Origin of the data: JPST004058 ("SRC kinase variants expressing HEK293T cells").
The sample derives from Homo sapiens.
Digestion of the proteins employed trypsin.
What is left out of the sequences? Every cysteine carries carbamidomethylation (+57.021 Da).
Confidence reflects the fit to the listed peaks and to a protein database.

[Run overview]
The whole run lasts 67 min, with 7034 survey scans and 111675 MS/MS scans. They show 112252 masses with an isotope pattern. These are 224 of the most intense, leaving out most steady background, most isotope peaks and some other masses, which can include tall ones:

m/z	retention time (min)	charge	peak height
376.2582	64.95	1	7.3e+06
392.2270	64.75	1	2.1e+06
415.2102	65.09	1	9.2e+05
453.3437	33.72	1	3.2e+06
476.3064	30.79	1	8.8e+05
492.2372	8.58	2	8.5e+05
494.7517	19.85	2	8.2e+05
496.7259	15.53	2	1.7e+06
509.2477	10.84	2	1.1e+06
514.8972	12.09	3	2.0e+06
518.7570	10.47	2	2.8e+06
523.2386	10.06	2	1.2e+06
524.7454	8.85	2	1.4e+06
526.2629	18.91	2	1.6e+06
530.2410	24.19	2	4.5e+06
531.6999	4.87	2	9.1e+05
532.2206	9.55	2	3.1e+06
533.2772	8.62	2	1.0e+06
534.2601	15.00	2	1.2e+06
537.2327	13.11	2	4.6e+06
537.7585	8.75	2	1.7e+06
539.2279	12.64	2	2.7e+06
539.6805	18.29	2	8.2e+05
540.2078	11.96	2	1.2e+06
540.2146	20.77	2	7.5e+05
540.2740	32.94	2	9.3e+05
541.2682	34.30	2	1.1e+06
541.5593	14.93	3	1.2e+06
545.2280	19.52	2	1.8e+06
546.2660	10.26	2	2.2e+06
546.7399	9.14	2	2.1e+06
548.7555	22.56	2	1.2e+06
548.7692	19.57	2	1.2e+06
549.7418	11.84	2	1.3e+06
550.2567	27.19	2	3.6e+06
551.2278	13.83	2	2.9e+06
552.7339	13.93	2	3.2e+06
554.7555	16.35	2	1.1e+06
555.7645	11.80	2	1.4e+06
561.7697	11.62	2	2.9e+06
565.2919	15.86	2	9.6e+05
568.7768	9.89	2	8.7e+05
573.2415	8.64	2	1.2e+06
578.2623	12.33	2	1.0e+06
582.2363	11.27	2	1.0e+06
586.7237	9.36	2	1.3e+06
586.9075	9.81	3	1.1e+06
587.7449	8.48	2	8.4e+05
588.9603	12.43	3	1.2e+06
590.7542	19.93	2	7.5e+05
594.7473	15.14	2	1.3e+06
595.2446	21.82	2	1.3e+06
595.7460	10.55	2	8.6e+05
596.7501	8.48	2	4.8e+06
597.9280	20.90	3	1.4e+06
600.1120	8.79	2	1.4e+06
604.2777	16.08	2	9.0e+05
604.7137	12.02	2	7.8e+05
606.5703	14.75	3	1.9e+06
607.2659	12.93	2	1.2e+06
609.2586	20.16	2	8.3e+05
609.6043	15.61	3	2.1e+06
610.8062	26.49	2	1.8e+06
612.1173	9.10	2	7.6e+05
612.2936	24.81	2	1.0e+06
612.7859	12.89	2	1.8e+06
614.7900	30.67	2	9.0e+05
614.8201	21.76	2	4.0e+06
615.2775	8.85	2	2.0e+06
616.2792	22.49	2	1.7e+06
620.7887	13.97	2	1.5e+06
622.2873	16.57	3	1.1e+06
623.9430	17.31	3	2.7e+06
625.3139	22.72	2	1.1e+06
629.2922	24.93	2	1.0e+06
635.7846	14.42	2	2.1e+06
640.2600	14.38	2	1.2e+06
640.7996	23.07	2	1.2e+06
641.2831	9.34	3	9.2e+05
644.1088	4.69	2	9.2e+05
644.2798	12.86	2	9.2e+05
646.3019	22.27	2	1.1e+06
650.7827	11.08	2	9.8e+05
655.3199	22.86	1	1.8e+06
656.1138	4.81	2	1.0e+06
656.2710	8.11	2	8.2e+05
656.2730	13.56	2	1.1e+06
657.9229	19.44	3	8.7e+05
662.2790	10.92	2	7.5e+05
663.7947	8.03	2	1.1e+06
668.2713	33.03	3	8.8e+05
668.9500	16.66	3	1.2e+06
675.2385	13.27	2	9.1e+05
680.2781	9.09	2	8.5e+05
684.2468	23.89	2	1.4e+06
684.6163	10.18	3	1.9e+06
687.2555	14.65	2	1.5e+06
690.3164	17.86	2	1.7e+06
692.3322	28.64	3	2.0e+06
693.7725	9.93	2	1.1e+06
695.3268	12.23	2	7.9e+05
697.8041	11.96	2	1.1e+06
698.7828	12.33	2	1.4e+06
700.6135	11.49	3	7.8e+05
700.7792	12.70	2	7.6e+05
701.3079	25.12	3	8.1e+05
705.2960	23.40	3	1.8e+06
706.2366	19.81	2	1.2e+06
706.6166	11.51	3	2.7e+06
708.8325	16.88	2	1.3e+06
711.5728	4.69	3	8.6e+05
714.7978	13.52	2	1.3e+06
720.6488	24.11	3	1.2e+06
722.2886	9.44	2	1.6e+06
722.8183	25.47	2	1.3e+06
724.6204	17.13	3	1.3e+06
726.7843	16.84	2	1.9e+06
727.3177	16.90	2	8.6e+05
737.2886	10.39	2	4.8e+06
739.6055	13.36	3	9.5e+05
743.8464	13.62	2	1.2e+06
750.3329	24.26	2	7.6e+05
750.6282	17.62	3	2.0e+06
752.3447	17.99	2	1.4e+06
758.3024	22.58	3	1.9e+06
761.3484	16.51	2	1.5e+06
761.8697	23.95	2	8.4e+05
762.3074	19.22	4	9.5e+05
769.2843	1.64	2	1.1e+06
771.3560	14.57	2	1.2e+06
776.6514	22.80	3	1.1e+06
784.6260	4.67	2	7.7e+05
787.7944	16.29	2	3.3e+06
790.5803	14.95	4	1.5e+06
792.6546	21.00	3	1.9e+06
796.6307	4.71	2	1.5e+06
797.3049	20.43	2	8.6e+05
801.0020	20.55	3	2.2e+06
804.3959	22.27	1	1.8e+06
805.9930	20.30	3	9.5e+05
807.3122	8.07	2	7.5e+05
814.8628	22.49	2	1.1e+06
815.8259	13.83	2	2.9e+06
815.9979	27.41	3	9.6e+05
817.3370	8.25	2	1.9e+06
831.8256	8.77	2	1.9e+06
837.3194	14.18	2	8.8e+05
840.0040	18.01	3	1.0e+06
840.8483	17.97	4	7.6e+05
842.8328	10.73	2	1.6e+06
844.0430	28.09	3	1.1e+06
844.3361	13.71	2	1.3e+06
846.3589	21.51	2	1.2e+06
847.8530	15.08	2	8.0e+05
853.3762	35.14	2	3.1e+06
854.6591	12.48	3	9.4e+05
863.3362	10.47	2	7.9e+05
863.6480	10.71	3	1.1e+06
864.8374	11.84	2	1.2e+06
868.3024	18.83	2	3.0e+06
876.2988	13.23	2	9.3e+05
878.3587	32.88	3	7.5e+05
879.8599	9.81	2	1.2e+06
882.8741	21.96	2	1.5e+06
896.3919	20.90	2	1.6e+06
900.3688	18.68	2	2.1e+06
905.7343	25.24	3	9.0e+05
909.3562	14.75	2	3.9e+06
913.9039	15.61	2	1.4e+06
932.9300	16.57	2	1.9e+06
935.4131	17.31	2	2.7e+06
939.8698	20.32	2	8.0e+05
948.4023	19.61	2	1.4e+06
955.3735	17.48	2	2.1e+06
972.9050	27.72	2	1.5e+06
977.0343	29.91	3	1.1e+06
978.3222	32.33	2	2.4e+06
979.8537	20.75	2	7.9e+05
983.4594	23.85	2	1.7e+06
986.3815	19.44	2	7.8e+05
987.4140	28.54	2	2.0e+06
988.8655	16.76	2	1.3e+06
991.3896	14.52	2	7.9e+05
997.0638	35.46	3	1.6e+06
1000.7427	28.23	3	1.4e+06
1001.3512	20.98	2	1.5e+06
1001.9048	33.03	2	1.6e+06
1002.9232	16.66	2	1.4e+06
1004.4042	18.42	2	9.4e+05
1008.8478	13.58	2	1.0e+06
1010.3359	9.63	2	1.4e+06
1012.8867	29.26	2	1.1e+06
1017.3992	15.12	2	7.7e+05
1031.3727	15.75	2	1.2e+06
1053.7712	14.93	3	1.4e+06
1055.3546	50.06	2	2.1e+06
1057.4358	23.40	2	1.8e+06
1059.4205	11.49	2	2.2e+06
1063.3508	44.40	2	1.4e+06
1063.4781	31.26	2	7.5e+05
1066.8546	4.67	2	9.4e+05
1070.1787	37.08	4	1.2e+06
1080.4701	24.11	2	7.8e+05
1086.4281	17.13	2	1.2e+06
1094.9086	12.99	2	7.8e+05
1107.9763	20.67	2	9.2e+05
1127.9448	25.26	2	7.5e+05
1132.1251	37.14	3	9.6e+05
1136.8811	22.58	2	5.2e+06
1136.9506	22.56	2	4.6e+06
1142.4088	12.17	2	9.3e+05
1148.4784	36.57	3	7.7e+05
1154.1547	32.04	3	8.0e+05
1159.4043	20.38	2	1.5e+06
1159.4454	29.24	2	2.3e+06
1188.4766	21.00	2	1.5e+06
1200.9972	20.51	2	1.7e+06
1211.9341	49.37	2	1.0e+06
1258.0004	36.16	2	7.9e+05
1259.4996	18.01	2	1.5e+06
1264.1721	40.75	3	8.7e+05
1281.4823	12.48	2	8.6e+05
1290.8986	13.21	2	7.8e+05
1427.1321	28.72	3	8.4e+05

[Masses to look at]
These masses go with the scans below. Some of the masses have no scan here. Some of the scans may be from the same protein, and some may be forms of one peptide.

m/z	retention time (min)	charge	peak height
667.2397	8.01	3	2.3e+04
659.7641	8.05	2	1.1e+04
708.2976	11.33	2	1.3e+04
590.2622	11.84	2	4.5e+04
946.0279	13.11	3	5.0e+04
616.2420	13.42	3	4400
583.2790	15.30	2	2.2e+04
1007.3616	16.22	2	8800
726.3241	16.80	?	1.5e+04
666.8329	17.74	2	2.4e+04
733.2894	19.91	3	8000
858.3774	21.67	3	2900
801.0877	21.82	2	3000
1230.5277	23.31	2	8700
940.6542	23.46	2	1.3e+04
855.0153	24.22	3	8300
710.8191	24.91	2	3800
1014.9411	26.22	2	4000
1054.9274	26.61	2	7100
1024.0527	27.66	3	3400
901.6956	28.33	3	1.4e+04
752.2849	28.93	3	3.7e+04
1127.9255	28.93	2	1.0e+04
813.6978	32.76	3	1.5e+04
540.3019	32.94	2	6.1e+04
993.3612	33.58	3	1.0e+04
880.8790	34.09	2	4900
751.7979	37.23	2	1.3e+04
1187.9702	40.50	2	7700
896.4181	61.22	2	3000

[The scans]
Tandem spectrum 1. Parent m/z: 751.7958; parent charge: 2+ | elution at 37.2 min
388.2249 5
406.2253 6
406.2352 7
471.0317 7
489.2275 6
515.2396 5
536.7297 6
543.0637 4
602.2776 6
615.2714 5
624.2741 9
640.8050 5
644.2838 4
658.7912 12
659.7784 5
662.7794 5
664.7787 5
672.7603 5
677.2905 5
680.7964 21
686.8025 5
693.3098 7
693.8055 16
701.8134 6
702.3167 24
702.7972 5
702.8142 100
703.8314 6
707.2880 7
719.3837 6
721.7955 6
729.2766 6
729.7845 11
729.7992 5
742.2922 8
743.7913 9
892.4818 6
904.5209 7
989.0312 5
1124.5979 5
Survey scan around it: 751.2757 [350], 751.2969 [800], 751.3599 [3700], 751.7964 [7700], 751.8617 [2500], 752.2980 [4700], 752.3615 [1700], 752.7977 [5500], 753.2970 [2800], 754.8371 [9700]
Fragment ions:
m/z 388.22: y4-H2O+
m/z 406.23: y4+
m/z 489.23: b4-H3PO4+
m/z 702.81: parent-H3PO4++
m/z 729.28: b6+
Candidate: YEIT(+79.97)AANS(+79.97)SGTTK 25%; YEIT(+79.97)AANSS(+79.97)GTTK 20%; YEITAANS(+79.97)S(+79.97)GTTK 5%; YEIT(+79.97)AANSSGTT(+79.97)K 5%

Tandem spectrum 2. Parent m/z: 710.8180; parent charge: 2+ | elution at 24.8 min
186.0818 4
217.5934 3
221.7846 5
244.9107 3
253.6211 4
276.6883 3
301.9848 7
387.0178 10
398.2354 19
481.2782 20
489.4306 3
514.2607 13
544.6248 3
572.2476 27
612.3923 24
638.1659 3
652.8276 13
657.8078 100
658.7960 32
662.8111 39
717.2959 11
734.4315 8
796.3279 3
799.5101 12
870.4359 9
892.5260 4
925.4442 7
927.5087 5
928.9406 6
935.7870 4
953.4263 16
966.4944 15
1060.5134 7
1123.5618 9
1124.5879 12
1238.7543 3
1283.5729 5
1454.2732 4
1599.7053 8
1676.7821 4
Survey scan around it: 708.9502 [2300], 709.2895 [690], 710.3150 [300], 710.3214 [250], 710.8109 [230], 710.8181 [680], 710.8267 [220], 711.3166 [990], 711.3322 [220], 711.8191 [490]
Fragment ions:
m/z 398.24: y4+
m/z 481.28: y5-H3PO4+
m/z 953.43: y9+
m/z 1123.56: y11+
m/z 1283.57: y12+
Candidate: HCGLSLSST(+79.97)PPGK 70%; HCGLSLSS(+79.97)TPPGK 5%; HCGLSLS(+79.97)STPPGK 5%

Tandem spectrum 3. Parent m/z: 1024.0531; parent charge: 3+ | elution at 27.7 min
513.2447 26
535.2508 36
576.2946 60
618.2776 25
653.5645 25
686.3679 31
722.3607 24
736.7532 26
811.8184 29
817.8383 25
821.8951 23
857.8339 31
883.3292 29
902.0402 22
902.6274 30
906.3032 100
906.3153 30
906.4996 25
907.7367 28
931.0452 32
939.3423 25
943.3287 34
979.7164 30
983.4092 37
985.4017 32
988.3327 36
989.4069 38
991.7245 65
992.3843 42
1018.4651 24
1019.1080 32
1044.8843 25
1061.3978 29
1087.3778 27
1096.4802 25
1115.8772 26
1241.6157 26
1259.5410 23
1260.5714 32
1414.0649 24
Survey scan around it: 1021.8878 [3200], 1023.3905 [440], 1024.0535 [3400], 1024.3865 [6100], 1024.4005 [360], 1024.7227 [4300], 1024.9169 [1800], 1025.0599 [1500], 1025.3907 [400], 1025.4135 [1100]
Fragment ions:
m/z 513.24: b5-H2O+
m/z 576.29: y5+
m/z 618.28: b6+
m/z 906.30: y15++
m/z 983.41: b9+
m/z 1096.48: b10+
m/z 1259.54: b11+
Candidate: RESTGSYSDLYPDSDDS(+79.97)S(+79.97)EDQVENSK 20%; RESTGSYSDLYPDS(+79.97)DDSS(+79.97)EDQVENSK 15%; RESTGSYSDLYPDS(+79.97)DDS(+79.97)SEDQVENSK 10%

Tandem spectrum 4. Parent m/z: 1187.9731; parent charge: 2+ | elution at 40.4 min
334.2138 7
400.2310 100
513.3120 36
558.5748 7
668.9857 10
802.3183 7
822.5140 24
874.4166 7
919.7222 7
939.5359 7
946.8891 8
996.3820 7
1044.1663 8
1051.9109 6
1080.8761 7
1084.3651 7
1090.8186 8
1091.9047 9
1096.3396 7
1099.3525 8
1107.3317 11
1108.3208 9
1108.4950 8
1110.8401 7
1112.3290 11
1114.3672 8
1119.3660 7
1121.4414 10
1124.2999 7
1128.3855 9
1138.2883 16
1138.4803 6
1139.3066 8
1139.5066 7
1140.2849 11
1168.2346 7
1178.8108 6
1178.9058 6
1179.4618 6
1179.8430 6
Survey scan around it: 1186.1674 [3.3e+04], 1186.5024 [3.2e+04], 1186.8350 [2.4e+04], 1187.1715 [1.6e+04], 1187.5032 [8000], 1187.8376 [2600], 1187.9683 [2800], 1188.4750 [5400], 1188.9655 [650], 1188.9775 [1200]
Fragment ions:
m/z 400.23: y4+
m/z 513.31: y5+
m/z 822.51: y8+
m/z 1121.44: y20-H2O++
m/z 1179.46: parent-NH3++
Candidate: DS(+79.97)ALQDTDDS(+79.97)DDDPVLIPGAR 25%; DSALQDT(+79.97)DDS(+79.97)DDDPVLIPGAR 25%; DS(+79.97)ALQDT(+79.97)DDSDDDPVLIPGAR 5%

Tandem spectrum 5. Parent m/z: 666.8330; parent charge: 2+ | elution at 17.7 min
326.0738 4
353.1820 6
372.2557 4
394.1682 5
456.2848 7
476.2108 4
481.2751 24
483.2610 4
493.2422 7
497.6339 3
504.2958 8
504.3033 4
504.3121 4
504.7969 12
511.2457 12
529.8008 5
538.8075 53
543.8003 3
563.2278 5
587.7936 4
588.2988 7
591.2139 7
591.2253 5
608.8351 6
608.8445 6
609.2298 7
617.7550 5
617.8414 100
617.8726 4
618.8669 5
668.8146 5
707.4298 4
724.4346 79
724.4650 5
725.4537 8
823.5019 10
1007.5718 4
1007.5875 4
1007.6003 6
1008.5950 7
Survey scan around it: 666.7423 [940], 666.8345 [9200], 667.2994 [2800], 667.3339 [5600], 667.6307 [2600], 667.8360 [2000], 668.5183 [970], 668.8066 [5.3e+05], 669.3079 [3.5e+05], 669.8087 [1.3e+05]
Fragment ions:
m/z 326.07: b3+
m/z 353.18: PGPT internal
m/z 372.26: y3+
m/z 456.28: y4-NH3+
m/z 481.28: PGPTK internal
m/z 504.30: y10++
m/z 511.25: b6-H3PO4+
m/z 538.81: y11-H3PO4++
m/z 587.79: y11++
m/z 591.21: b6-H2O+
m/z 609.23: b6+
m/z 617.84: parent-H3PO4++
m/z 724.43: y7+
m/z 823.50: y8+
m/z 1007.59: y10+
Candidate: SAS(+79.97)PSVPGPTKPK 60%

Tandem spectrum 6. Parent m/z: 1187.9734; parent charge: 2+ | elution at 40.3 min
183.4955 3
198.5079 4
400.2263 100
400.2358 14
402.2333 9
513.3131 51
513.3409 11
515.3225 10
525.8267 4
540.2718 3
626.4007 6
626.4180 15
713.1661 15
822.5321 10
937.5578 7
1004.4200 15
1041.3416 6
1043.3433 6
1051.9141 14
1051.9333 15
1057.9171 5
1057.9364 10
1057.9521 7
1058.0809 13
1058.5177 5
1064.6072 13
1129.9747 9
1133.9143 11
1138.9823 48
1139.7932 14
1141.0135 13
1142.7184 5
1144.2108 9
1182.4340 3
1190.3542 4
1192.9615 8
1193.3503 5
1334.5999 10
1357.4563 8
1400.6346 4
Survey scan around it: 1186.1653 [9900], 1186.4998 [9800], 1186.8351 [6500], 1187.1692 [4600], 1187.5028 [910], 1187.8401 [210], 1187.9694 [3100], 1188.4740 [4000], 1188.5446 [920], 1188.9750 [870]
Fragment ions:
m/z 400.23: y4+
m/z 513.31: y5+
m/z 626.40: y6+
m/z 822.53: y8+
m/z 937.56: y9+
m/z 1041.34: b9+
m/z 1138.98: parent-H3PO4++
m/z 1334.60: y12+
Candidate: DS(+79.97)ALQDTDDS(+79.97)DDDPVLIPGAR 70%; DSALQDT(+79.97)DDS(+79.97)DDDPVLIPGAR 15%

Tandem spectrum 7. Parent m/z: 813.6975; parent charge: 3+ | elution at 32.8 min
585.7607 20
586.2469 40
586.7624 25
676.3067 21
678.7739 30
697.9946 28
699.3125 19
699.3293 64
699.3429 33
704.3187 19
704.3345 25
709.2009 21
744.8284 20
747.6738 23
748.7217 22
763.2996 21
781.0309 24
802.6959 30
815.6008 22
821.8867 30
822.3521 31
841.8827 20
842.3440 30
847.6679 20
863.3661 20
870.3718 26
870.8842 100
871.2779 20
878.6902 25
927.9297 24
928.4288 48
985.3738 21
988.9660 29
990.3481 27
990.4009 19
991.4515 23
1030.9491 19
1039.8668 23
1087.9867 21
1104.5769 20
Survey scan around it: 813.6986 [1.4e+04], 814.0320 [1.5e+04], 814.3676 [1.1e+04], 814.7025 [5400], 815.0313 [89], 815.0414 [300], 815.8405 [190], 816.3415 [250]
Fragment ions:
m/z 586.25: b5+
m/z 676.31: y12-H3PO4++
m/z 699.33: b6+
m/z 781.03: parent-H3PO4+++
m/z 821.89: y15-H3PO4++
m/z 822.35: y14++
m/z 870.88: y15++
m/z 991.45: y17++
Candidate: AEEQQLPPPLS(+79.97)PPSPST(+79.97)PNHR 20%; AEEQQLPPPLSPPS(+79.97)PST(+79.97)PNHR 20%; AEEQQLPPPLSPPSPS(+79.97)T(+79.97)PNHR 20%; AEEQQLPPPLS(+79.97)PPS(+79.97)PSTPNHR 15%

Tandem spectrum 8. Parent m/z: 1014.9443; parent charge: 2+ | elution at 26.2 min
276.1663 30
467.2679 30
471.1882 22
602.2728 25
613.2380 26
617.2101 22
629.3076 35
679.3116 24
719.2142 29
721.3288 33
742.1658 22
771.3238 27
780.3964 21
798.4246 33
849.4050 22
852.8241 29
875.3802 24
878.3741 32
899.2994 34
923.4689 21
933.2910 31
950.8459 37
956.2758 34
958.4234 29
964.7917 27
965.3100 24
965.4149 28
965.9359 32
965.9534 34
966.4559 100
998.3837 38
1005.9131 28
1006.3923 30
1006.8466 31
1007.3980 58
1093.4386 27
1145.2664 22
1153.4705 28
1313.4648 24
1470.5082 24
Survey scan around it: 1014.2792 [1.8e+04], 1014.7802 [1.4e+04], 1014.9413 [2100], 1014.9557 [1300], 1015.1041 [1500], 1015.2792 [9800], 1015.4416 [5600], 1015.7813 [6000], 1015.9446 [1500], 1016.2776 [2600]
Fragment ions:
m/z 276.17: y2+
m/z 780.40: b7-NH3+
m/z 849.41: y7+
m/z 965.95: parent-H3PO4++
m/z 1093.44: b9+
Candidate: LRPISDDS(+79.97)ESIEESDTR 35%; LRPIS(+79.97)DDSESIEESDTR 10%; LRPISDDSES(+79.97)IEESDTR 10%

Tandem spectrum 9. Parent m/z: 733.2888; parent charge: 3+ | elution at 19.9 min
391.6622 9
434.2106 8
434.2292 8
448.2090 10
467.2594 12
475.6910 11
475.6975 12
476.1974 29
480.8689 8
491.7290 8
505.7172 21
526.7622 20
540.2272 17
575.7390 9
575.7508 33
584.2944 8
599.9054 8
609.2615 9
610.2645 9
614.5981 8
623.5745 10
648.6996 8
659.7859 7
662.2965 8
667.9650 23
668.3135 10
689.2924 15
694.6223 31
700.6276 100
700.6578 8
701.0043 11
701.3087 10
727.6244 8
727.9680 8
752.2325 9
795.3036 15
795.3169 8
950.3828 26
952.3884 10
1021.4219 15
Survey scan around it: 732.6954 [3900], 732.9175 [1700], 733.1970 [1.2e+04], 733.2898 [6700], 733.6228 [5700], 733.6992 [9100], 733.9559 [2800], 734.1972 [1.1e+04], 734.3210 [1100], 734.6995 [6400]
Fragment ions:
m/z 391.66: b6++
m/z 448.21: b7++
m/z 475.70: y8++
m/z 505.72: b8++
m/z 540.23: b9-H3PO4++
m/z 575.75: b10-H3PO4++
m/z 609.26: y5+
m/z 659.79: y12-H3PO4++
m/z 700.63: parent-H3PO4+++
m/z 795.30: b13++
m/z 950.38: y8+
m/z 1021.42: y9+
Candidate: RKNS(+79.97)TDLDS(+79.97)APEDPTS(+79.97)PK 40%; RKNST(+79.97)DLDS(+79.97)APEDPTS(+79.97)PK 15%; RKNS(+79.97)TDLDS(+79.97)APEDPT(+79.97)SPK 5%

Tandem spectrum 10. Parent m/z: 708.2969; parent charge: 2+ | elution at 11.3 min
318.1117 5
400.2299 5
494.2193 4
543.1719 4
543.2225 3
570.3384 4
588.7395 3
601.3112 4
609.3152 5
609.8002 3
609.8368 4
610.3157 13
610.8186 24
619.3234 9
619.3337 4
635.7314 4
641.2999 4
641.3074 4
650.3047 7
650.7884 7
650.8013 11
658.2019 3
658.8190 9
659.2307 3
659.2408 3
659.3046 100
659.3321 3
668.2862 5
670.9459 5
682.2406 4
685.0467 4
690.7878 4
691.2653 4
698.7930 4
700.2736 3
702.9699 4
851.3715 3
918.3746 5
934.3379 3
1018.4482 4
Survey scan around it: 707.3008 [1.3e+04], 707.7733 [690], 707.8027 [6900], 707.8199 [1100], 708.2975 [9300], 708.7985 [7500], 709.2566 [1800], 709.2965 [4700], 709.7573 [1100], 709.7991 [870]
Fragment ions:
m/z 400.23: y3+
m/z 659.30: parent-H3PO4++
m/z 918.37: b8-H3PO4+
m/z 934.34: y7+
Candidate: RHSTS(+79.97)SLS(+79.97)PQR 20%; RHSTSS(+79.97)LS(+79.97)PQR 20%; RHS(+79.97)TSSLS(+79.97)PQR 5%

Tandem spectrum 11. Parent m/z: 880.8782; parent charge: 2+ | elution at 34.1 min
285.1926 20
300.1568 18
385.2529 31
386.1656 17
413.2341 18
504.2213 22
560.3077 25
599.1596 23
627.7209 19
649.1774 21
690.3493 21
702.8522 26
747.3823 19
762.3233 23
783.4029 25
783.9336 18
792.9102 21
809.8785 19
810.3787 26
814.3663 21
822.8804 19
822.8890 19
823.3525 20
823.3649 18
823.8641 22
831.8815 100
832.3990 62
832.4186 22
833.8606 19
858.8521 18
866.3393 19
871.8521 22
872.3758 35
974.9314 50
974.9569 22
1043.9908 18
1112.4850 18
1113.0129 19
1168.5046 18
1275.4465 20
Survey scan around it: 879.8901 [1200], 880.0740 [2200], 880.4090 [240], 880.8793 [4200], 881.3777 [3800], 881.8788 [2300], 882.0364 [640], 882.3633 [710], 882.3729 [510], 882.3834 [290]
Fragment ions:
m/z 385.25: y3+
m/z 599.16: b4+
m/z 814.37: y13-H2O++
m/z 823.36: y13++
m/z 823.86: y13++ iso1
m/z 831.88: parent-H3PO4++
m/z 866.34: b7+
m/z 872.38: parent-NH3++
Candidate: DCRS(+79.97)PGLLDTT(+79.97)PIR 50%; DCRS(+79.97)PGLLDT(+79.97)TPIR 35%

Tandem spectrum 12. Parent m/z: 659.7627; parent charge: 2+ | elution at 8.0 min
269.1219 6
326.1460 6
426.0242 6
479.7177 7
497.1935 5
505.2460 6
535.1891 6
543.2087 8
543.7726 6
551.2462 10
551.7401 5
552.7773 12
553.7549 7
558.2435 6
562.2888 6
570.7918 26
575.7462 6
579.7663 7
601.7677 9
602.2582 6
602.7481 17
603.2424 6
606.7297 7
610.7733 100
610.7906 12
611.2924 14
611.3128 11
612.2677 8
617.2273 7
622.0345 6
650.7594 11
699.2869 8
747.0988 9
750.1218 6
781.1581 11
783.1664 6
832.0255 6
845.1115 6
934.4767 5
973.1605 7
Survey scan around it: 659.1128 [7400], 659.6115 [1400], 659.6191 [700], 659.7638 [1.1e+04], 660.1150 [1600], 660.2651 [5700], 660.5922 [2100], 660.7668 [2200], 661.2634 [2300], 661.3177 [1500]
Fragment ions:
m/z 269.12: b4+
m/z 326.15: b5+
m/z 479.72: b10-NH3++
m/z 497.19: y8++
m/z 551.25: b12-H3PO4++
m/z 553.75: y11-H3PO4++
m/z 602.75: y11++
m/z 610.77: parent-H3PO4++
m/z 650.76: parent-H2O++
m/z 934.48: b11-H3PO4+
Candidate: GGGPGKS(+79.97)PTRGS(+79.97)T 60%; GGGPGKS(+79.97)PT(+79.97)RGST 20%

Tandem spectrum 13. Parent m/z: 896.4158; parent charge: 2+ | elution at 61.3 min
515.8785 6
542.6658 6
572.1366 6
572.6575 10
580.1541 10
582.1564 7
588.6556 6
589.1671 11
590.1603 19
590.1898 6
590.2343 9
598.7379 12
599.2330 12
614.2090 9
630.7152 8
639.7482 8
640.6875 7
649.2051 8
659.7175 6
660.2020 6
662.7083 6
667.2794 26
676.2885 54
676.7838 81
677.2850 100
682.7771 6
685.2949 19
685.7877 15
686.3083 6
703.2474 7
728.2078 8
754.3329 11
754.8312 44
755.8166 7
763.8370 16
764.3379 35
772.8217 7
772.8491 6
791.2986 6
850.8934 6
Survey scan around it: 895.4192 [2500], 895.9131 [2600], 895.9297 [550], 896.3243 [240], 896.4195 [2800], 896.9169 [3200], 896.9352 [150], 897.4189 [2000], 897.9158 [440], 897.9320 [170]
Fragment ions: nothing assigned
Candidate: unknown

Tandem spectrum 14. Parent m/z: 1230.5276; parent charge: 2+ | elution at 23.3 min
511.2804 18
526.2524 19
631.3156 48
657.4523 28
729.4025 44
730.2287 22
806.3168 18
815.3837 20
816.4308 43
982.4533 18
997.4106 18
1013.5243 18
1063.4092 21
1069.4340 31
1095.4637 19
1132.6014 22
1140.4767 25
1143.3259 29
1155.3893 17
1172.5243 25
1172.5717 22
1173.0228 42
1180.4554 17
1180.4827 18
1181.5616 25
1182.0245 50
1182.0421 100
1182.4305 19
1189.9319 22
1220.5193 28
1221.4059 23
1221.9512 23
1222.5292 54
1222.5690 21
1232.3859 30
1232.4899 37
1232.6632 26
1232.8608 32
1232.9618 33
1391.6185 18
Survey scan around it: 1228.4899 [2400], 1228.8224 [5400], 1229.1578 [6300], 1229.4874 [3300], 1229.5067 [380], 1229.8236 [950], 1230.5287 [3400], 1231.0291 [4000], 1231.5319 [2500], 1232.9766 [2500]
Fragment ions:
m/z 511.28: b6-H2O+
m/z 631.32: y6+
m/z 1013.52: b11+
m/z 1069.43: y10+
m/z 1391.62: b15+
Candidate: ALSSAVQASPTS(+79.97)PGGSPSS(+79.97)PSSGQR 20%; ALSSAVQAS(+79.97)PTSPGGSPSS(+79.97)PSSGQR 10%; ALSSAVQASPTS(+79.97)PGGSPS(+79.97)SPSSGQR 5%; ALSSAVQASPTS(+79.97)PGGS(+79.97)PSSPSSGQR 5%

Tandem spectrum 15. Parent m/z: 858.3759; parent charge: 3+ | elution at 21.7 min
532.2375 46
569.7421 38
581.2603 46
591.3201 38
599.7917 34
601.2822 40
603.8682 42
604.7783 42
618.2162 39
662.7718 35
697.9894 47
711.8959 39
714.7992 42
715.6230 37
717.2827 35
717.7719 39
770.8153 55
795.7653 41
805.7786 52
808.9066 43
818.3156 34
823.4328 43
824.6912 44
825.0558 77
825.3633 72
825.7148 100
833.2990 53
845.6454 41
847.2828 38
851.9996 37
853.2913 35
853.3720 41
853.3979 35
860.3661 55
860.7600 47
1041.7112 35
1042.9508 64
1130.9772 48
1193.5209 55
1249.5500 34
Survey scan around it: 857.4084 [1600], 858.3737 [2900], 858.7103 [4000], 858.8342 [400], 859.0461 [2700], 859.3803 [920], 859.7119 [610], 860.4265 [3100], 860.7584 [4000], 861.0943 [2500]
Fragment ions:
m/z 569.74: b9++
m/z 662.77: b11++
m/z 770.82: b13++
m/z 825.71: parent-H3PO4+++
m/z 1130.98: y21++
m/z 1249.55: y12+
Candidate: RRASWAS(+79.97)ENGETDAEGTQMTPAK 35%; RRAS(+79.97)WASENGETDAEGTQMTPAK 25%

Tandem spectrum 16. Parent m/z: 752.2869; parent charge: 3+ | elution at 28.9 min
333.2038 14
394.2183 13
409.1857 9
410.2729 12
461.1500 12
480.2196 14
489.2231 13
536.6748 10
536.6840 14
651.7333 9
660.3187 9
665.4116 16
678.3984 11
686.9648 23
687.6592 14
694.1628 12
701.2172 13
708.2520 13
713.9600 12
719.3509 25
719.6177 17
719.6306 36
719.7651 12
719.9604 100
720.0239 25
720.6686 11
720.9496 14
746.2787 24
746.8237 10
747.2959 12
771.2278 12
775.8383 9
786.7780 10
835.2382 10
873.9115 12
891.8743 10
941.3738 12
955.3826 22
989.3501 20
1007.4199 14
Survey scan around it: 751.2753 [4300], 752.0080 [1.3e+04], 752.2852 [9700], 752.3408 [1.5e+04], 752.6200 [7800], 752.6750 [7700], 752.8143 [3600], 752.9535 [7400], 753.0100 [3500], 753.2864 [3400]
Fragment ions:
m/z 480.22: y4+
m/z 708.25: b11++
m/z 719.63: parent-H3PO4+++
m/z 746.28: parent-H2O+++
m/z 775.84: y13++
m/z 955.38: y8+
m/z 989.35: b16++
Candidate: RVS(+79.97)S(+79.97)DEEHTVDSCISDMK 40%; RVSS(+79.97)DEEHT(+79.97)VDSCISDMK 25%; RVS(+79.97)SDEEHT(+79.97)VDSCISDMK 20%

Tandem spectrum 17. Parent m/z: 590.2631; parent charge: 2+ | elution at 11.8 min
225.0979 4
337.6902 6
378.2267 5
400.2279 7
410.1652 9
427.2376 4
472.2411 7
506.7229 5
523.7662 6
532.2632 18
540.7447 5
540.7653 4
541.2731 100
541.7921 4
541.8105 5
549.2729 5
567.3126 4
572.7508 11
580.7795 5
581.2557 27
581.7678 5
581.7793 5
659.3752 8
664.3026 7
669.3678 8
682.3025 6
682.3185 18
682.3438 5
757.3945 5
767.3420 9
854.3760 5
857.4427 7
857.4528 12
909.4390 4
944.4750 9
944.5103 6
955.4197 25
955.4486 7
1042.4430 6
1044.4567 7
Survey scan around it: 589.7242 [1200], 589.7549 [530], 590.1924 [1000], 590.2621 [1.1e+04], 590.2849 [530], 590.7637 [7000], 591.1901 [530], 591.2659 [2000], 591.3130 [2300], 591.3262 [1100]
Fragment ions:
m/z 225.10: b2+
m/z 400.23: y3+
m/z 541.27: parent-H3PO4++
m/z 581.26: parent-H2O++
m/z 669.37: y6-H3PO4+
m/z 682.32: b7-H3PO4+
m/z 767.34: y6+
m/z 854.38: y7+
m/z 857.44: y8-H3PO4+
m/z 944.48: y9-H3PO4+
m/z 955.42: y8+
m/z 1042.44: y9+
Candidate: HSTSSLS(+79.97)PQR 85%; HSTSS(+79.97)LSPQR 15%

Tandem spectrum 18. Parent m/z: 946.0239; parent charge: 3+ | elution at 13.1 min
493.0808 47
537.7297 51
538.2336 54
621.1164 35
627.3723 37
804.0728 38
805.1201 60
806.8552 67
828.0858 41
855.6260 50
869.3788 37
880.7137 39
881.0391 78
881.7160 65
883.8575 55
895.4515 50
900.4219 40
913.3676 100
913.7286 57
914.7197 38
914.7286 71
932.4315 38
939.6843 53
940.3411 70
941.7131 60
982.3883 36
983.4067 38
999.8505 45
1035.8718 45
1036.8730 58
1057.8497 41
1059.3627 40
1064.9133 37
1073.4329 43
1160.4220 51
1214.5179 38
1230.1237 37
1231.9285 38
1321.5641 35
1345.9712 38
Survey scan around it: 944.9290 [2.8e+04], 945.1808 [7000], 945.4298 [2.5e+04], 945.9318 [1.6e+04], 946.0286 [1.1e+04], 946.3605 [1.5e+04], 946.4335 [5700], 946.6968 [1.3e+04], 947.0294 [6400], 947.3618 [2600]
Fragment ions:
m/z 913.37: parent-H3PO4+++
m/z 932.43: y8+
m/z 940.34: parent-NH3+++
m/z 982.39: b8+
m/z 1035.87: y18++
Candidate: NDRDQHTDSTQSANS(+79.97)S(+79.97)PDEDTEVK 30%; NDRDQHTDSTQS(+79.97)ANSS(+79.97)PDEDTEVK 15%

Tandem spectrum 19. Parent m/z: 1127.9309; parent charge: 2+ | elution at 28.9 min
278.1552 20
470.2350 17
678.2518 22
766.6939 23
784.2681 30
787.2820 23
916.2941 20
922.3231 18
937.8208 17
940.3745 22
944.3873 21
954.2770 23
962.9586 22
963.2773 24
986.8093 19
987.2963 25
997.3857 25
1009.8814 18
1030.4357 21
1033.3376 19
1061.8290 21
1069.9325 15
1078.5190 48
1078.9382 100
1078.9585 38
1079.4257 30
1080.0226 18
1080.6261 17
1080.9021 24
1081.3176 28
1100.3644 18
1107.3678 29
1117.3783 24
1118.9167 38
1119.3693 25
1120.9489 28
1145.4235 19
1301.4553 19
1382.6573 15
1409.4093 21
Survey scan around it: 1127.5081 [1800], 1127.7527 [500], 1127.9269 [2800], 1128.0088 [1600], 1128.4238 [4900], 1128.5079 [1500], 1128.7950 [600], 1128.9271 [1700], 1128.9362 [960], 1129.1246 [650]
Fragment ions:
m/z 278.16: y2+
m/z 678.25: y11-NH3++
m/z 940.37: b16-H3PO4++
m/z 1078.94: parent-H3PO4++
m/z 1117.38: y9-NH3+
m/z 1118.92: parent-H2O++
Candidate: RVSS(+79.97)DEEHTVDSCIS(+79.97)DMK 10%; RVS(+79.97)S(+79.97)DEEHTVDSCISDMK 10%; RVS(+79.97)SDEEHTVDSCIS(+79.97)DMK 10%; RVSSDEEHT(+79.97)VDSCIS(+79.97)DMK 5%

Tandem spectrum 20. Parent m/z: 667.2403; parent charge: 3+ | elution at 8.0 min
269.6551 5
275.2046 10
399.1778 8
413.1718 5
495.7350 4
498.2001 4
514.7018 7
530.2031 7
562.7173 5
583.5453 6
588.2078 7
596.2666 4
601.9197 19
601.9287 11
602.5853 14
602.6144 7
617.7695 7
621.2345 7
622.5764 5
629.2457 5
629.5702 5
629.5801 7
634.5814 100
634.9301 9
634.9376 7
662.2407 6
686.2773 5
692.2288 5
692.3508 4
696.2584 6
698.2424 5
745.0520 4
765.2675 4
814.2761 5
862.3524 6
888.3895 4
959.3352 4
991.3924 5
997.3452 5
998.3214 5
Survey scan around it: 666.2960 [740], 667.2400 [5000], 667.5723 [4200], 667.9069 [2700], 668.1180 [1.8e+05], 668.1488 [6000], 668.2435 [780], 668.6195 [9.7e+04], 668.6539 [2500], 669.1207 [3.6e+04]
Fragment ions:
m/z 562.72: b9-H3PO4++
m/z 588.21: y9++
m/z 634.58: parent-H3PO4+++
m/z 696.26: b5+
m/z 959.34: y7+
Candidate: KRS(+79.97)EDESET(+79.97)EDEEEK 35%; KRS(+79.97)EDES(+79.97)ETEDEEEK 25%; KRSEDES(+79.97)ET(+79.97)EDEEEK 25%

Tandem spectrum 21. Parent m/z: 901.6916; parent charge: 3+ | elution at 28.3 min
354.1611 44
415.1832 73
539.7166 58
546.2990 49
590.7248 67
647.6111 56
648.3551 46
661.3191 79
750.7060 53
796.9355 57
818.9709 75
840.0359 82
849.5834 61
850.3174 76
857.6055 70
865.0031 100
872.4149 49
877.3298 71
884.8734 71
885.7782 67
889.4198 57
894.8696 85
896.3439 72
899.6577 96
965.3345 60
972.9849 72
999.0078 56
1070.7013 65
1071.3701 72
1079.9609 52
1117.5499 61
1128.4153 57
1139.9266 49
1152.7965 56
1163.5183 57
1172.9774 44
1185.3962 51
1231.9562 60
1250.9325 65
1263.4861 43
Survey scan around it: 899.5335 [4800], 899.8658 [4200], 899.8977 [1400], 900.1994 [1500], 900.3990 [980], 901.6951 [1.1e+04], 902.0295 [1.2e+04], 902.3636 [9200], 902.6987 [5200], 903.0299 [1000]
Fragment ions:
m/z 546.30: y6+
m/z 590.72: b11-NH3++
m/z 661.32: y7+
m/z 850.32: b15++
m/z 872.41: y9-NH3+
m/z 889.42: y9+
m/z 965.33: b17++
m/z 1172.98: b22-H3PO4++
Candidate: S(+79.97)LGKDGSLEDDEDEEDDLDEGVGGK 55%; SLGKDGS(+79.97)LEDDEDEEDDLDEGVGGK 35%

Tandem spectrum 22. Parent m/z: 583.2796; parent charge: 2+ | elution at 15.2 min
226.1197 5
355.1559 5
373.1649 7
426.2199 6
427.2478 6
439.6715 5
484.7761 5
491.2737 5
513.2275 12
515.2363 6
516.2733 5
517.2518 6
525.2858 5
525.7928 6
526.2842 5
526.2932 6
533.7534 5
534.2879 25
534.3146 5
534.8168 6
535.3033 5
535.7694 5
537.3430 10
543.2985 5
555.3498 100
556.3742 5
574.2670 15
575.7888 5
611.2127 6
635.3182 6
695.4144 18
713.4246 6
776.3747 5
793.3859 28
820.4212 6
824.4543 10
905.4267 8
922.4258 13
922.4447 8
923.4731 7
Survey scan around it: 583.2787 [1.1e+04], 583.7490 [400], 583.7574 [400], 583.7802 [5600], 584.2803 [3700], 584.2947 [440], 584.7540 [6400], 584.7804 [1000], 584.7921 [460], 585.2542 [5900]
Fragment ions:
m/z 226.12: b2-H2O+
m/z 355.16: b3-H2O+
m/z 513.23: b5-H3PO4+
m/z 517.25: y9-NH3++
m/z 534.29: parent-H3PO4++
m/z 537.34: y5-H2O+
m/z 555.35: y5+
m/z 574.27: parent-H2O++
m/z 611.21: b5+
m/z 695.41: y7-H3PO4+
m/z 793.39: y7+
m/z 820.42: b8-H3PO4+
m/z 824.45: y8-H3PO4+
m/z 922.43: y8+
Candidate: DKEGT(+79.97)PPLTK 85%

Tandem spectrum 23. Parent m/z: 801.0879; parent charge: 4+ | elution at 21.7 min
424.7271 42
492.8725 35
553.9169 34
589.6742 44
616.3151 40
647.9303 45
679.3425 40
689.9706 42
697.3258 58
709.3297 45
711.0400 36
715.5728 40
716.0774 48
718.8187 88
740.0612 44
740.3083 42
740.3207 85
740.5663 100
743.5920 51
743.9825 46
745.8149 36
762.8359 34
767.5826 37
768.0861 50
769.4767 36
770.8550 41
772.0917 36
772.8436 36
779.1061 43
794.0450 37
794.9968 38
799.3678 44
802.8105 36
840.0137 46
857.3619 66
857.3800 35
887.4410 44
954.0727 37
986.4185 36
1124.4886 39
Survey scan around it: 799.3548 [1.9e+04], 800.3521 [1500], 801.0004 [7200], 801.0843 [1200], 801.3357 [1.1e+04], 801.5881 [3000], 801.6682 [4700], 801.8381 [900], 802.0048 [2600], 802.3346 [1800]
Fragment ions:
m/z 647.93: y18+++
m/z 697.33: b6+
m/z 718.82: y13++
m/z 740.06: y27++++
m/z 740.31: y27++++ iso1
m/z 770.86: y15-H3PO4++
m/z 857.36: y7+
m/z 954.07: y26+++
m/z 986.42: y27+++
Candidate: EDPQARPLEGS(+79.97)SSEDSPPEGQAPPSHS(+79.97)PR 30%; EDPQARPLEGSS(+79.97)SEDSPPEGQAPPSHS(+79.97)PR 20%; EDPQARPLEGSSSEDS(+79.97)PPEGQAPPSHS(+79.97)PR 10%; EDPQARPLEGSSS(+79.97)EDSPPEGQAPPSHS(+79.97)PR 10%

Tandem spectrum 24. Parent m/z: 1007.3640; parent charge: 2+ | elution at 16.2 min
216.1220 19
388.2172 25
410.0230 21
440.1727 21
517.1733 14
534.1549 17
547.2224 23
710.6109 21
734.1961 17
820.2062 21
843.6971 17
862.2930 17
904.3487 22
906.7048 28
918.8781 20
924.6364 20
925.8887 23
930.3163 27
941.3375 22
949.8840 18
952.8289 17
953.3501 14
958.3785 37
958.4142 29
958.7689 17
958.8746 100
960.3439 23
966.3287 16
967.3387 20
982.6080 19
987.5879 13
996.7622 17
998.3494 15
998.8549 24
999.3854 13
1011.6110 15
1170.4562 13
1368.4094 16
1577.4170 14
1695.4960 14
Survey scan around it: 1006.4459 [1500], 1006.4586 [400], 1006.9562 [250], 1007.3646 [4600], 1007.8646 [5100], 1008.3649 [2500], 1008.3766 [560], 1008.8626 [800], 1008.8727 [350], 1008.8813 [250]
Fragment ions:
m/z 388.22: y4+
m/z 958.38: parent-H3PO4++
m/z 998.35: parent-H2O++
m/z 998.85: parent-NH3++
m/z 1170.46: y10+
m/z 1368.41: b11+
m/z 1695.50: b14-H2O+
Candidate: S(+79.97)RSTCGDS(+79.97)EVEEESPGK 30%; S(+79.97)RS(+79.97)TCGDSEVEEESPGK 5%; S(+79.97)RSTCGDSEVEEES(+79.97)PGK 5%; SRS(+79.97)TCGDS(+79.97)EVEEESPGK 5%

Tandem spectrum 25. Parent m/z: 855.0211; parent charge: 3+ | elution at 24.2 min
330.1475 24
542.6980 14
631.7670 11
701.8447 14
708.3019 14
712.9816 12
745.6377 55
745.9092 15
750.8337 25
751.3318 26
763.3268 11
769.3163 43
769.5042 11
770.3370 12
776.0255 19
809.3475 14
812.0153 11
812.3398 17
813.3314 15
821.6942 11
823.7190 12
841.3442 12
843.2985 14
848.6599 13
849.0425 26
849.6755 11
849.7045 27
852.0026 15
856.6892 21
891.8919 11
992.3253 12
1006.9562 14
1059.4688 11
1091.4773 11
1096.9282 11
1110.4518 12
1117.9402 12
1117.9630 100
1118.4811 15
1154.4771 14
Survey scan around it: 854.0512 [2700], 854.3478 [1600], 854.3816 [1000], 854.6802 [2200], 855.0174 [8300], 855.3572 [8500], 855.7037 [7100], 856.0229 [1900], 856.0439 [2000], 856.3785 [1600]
Fragment ions:
m/z 542.70: y9++
m/z 769.32: y21+++
m/z 812.34: b8+
m/z 891.89: y17-H3PO4++
m/z 1091.48: b11-H2O+
m/z 1117.96: y20++
Candidate: GAEAPEQEAPEEALGHSSCSS(+79.97)PSR 35%; GAEAPEQEAPEEALGHSSCS(+79.97)SPSR 10%; GAEAPEQEAPEEALGHSSCSSPS(+79.97)R 5%; GAEAPEQEAPEEALGHSS(+79.97)CSSPSR 5%

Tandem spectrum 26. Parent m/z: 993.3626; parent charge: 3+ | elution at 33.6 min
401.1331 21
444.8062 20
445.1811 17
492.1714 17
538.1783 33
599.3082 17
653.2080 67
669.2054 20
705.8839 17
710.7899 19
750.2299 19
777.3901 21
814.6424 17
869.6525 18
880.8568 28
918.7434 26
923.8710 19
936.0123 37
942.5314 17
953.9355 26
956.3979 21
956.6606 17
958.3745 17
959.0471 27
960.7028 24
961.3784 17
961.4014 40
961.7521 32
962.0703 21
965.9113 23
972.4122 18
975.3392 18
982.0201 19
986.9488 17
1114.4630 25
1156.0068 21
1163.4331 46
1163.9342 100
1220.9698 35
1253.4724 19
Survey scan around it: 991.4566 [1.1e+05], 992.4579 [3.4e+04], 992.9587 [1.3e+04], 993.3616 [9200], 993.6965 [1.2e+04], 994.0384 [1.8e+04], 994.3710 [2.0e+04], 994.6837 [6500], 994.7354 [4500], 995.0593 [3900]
Fragment ions:
m/z 538.18: b5+
m/z 653.21: b6+
m/z 710.79: y11++
m/z 936.01: y22+++
m/z 960.70: parent-H3PO4+++
m/z 1114.46: y18-H3PO4++
m/z 1163.43: y18++
m/z 1163.93: y18++ iso1
m/z 1220.97: y19++
m/z 1253.47: y20-H3PO4++
Candidate: DGDSYDPYDFS(+79.97)DTEEEM(+15.99)PQVHT(+79.97)PK 30%; DGDSYDPY(+79.97)DFSDTEEEM(+15.99)PQVHT(+79.97)PK 15%; DGDSYDPYDFSDT(+79.97)EEEM(+15.99)PQVHT(+79.97)PK 10%

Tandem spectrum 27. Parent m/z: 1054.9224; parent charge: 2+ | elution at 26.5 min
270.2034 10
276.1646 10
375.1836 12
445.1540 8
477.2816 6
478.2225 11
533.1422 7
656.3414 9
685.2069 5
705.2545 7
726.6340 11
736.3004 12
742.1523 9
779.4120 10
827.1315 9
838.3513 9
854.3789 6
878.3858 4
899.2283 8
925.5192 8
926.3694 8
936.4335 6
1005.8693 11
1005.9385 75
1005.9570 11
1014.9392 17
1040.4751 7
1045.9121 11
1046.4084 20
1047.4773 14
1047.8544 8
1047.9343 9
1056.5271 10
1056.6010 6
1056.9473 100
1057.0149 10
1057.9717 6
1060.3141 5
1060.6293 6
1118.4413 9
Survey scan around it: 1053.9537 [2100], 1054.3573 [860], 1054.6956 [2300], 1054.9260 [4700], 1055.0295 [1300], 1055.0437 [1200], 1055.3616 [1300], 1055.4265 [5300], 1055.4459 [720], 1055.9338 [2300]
Fragment ions:
m/z 276.16: y2+
m/z 478.22: y4+
m/z 736.30: y6+
m/z 779.41: b7-H3PO4+
m/z 936.43: y8+
m/z 1005.94: parent-H3PO4++
m/z 1045.91: parent-H2O++
m/z 1046.41: parent-NH3++
m/z 1047.48: y9-H2O+
Candidate: LRPIS(+79.97)DDS(+79.97)ESIEESDTR 75%; LRPIS(+79.97)DDSES(+79.97)IEESDTR 10%

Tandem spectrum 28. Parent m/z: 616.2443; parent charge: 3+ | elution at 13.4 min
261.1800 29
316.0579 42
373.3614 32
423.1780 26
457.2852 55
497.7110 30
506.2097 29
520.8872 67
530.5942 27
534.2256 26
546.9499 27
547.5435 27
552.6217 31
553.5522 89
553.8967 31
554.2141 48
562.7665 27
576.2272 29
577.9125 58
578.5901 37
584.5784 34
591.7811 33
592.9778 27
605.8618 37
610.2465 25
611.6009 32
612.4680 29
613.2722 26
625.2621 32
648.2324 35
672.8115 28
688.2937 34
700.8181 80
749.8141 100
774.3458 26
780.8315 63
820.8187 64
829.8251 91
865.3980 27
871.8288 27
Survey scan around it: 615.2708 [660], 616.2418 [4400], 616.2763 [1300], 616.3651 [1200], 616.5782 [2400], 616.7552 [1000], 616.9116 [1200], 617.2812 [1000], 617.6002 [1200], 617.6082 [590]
Fragment ions:
m/z 457.29: y4+
m/z 506.21: y8++
m/z 553.55: y14+++
m/z 610.25: parent-H2O+++
m/z 700.82: y13-H3PO4++
m/z 749.81: y13++
m/z 780.83: y14-H3PO4++
m/z 820.82: y14-H2O++
m/z 829.83: y14++
m/z 871.83: y15-NH3++
Candidate: STCGDSEVEEES(+79.97)PGKR 90%

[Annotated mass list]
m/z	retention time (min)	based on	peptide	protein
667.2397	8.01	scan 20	KRS(+79.97)EDESET(+79.97)EDEEEK (site uncertain)	MCM3
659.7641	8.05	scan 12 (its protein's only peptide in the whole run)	GGGPGKS(+79.97)PTRGS(+79.97)T (site uncertain)	MZT2B (rests on one peptide)
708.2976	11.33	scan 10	RHSTS(+79.97)SLS(+79.97)PQR (only a guess)	KMT2A, if the peptide is right
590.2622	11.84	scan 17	HSTSSLS(+79.97)PQR (site uncertain)	KMT2A
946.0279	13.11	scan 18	NDRDQHTDSTQSANS(+79.97)S(+79.97)PDEDTEVK (only a guess)	KMT2A, if the peptide is right
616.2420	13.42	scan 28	STCGDSEVEEES(+79.97)PGKR	BRD1
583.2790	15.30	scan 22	DKEGT(+79.97)PPLTK	KMT2A
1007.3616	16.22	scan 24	S(+79.97)RSTCGDS(+79.97)EVEEESPGK (only a guess)	BRD1, if the peptide is right
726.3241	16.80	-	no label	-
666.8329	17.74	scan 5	SAS(+79.97)PSVPGPTKPK (uncertain)	KMT2A, if the peptide is right
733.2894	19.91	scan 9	RKNS(+79.97)TDLDS(+79.97)APEDPTS(+79.97)PK (only a guess)	CIC, if the peptide is right
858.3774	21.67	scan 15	RRASWAS(+79.97)ENGETDAEGTQMTPAK (only a guess)	GTF3C1, if the peptide is right
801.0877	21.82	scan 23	EDPQARPLEGS(+79.97)SSEDSPPEGQAPPSHS(+79.97)PR (only a guess)	GTF3C1, if the peptide is right
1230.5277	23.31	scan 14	ALSSAVQASPTS(+79.97)PGGSPSS(+79.97)PSSGQR (only a guess)	KMT2A, if the peptide is right
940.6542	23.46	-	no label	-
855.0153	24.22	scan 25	GAEAPEQEAPEEALGHSSCSS(+79.97)PSR (only a guess)	SLX4, if the peptide is right
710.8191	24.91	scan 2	HCGLSLSST(+79.97)PPGK (site uncertain)	CENPU
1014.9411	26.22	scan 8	LRPISDDS(+79.97)ESIEESDTR (only a guess)	CENPU, if the peptide is right
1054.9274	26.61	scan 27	LRPIS(+79.97)DDS(+79.97)ESIEESDTR (site uncertain)	CENPU
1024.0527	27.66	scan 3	RESTGSYSDLYPDSDDS(+79.97)S(+79.97)EDQVENSK (only a guess)	USP34, if the peptide is right
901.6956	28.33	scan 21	S(+79.97)LGKDGSLEDDEDEEDDLDEGVGGK (site uncertain)	GTF3C1
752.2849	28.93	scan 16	RVS(+79.97)S(+79.97)DEEHTVDSCISDMK (site uncertain)	USP34
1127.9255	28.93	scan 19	RVSS(+79.97)DEEHTVDSCIS(+79.97)DMK (only a guess)	USP34, if the peptide is right
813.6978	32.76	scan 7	AEEQQLPPPLS(+79.97)PPSPST(+79.97)PNHR (only a guess)	MPRIP, if the peptide is right
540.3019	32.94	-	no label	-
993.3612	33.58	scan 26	DGDSYDPYDFS(+79.97)DTEEEM(+15.99)PQVHT(+79.97)PK (only a guess)	MCM3, if the peptide is right
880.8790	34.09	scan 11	DCRS(+79.97)PGLLDTT(+79.97)PIR (site uncertain)	SLX4
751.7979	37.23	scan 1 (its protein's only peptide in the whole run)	YEIT(+79.97)AANS(+79.97)SGTTK (only a guess)	TTN, if the peptide is right (rests on one peptide)
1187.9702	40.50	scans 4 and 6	DS(+79.97)ALQDTDDS(+79.97)DDDPVLIPGAR (site uncertain)	DCAF6
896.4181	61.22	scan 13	no label	-

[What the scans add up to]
- Scans 2 and 27: 2 peptides of Centromere protein U (CENPU, Q71F23). These scans cover residues 90-102 and 132-148 of its 418 residues. Scan 8 may belong here too.
- Scans 17 and 22: 2 peptides of Histone-lysine N-methyltransferase 2A (KMT2A, Q03164). These scans cover residues 333-342 and 2195-2204 of its 3969 residues. Scans 5, 10, 14 and 18 may belong here too.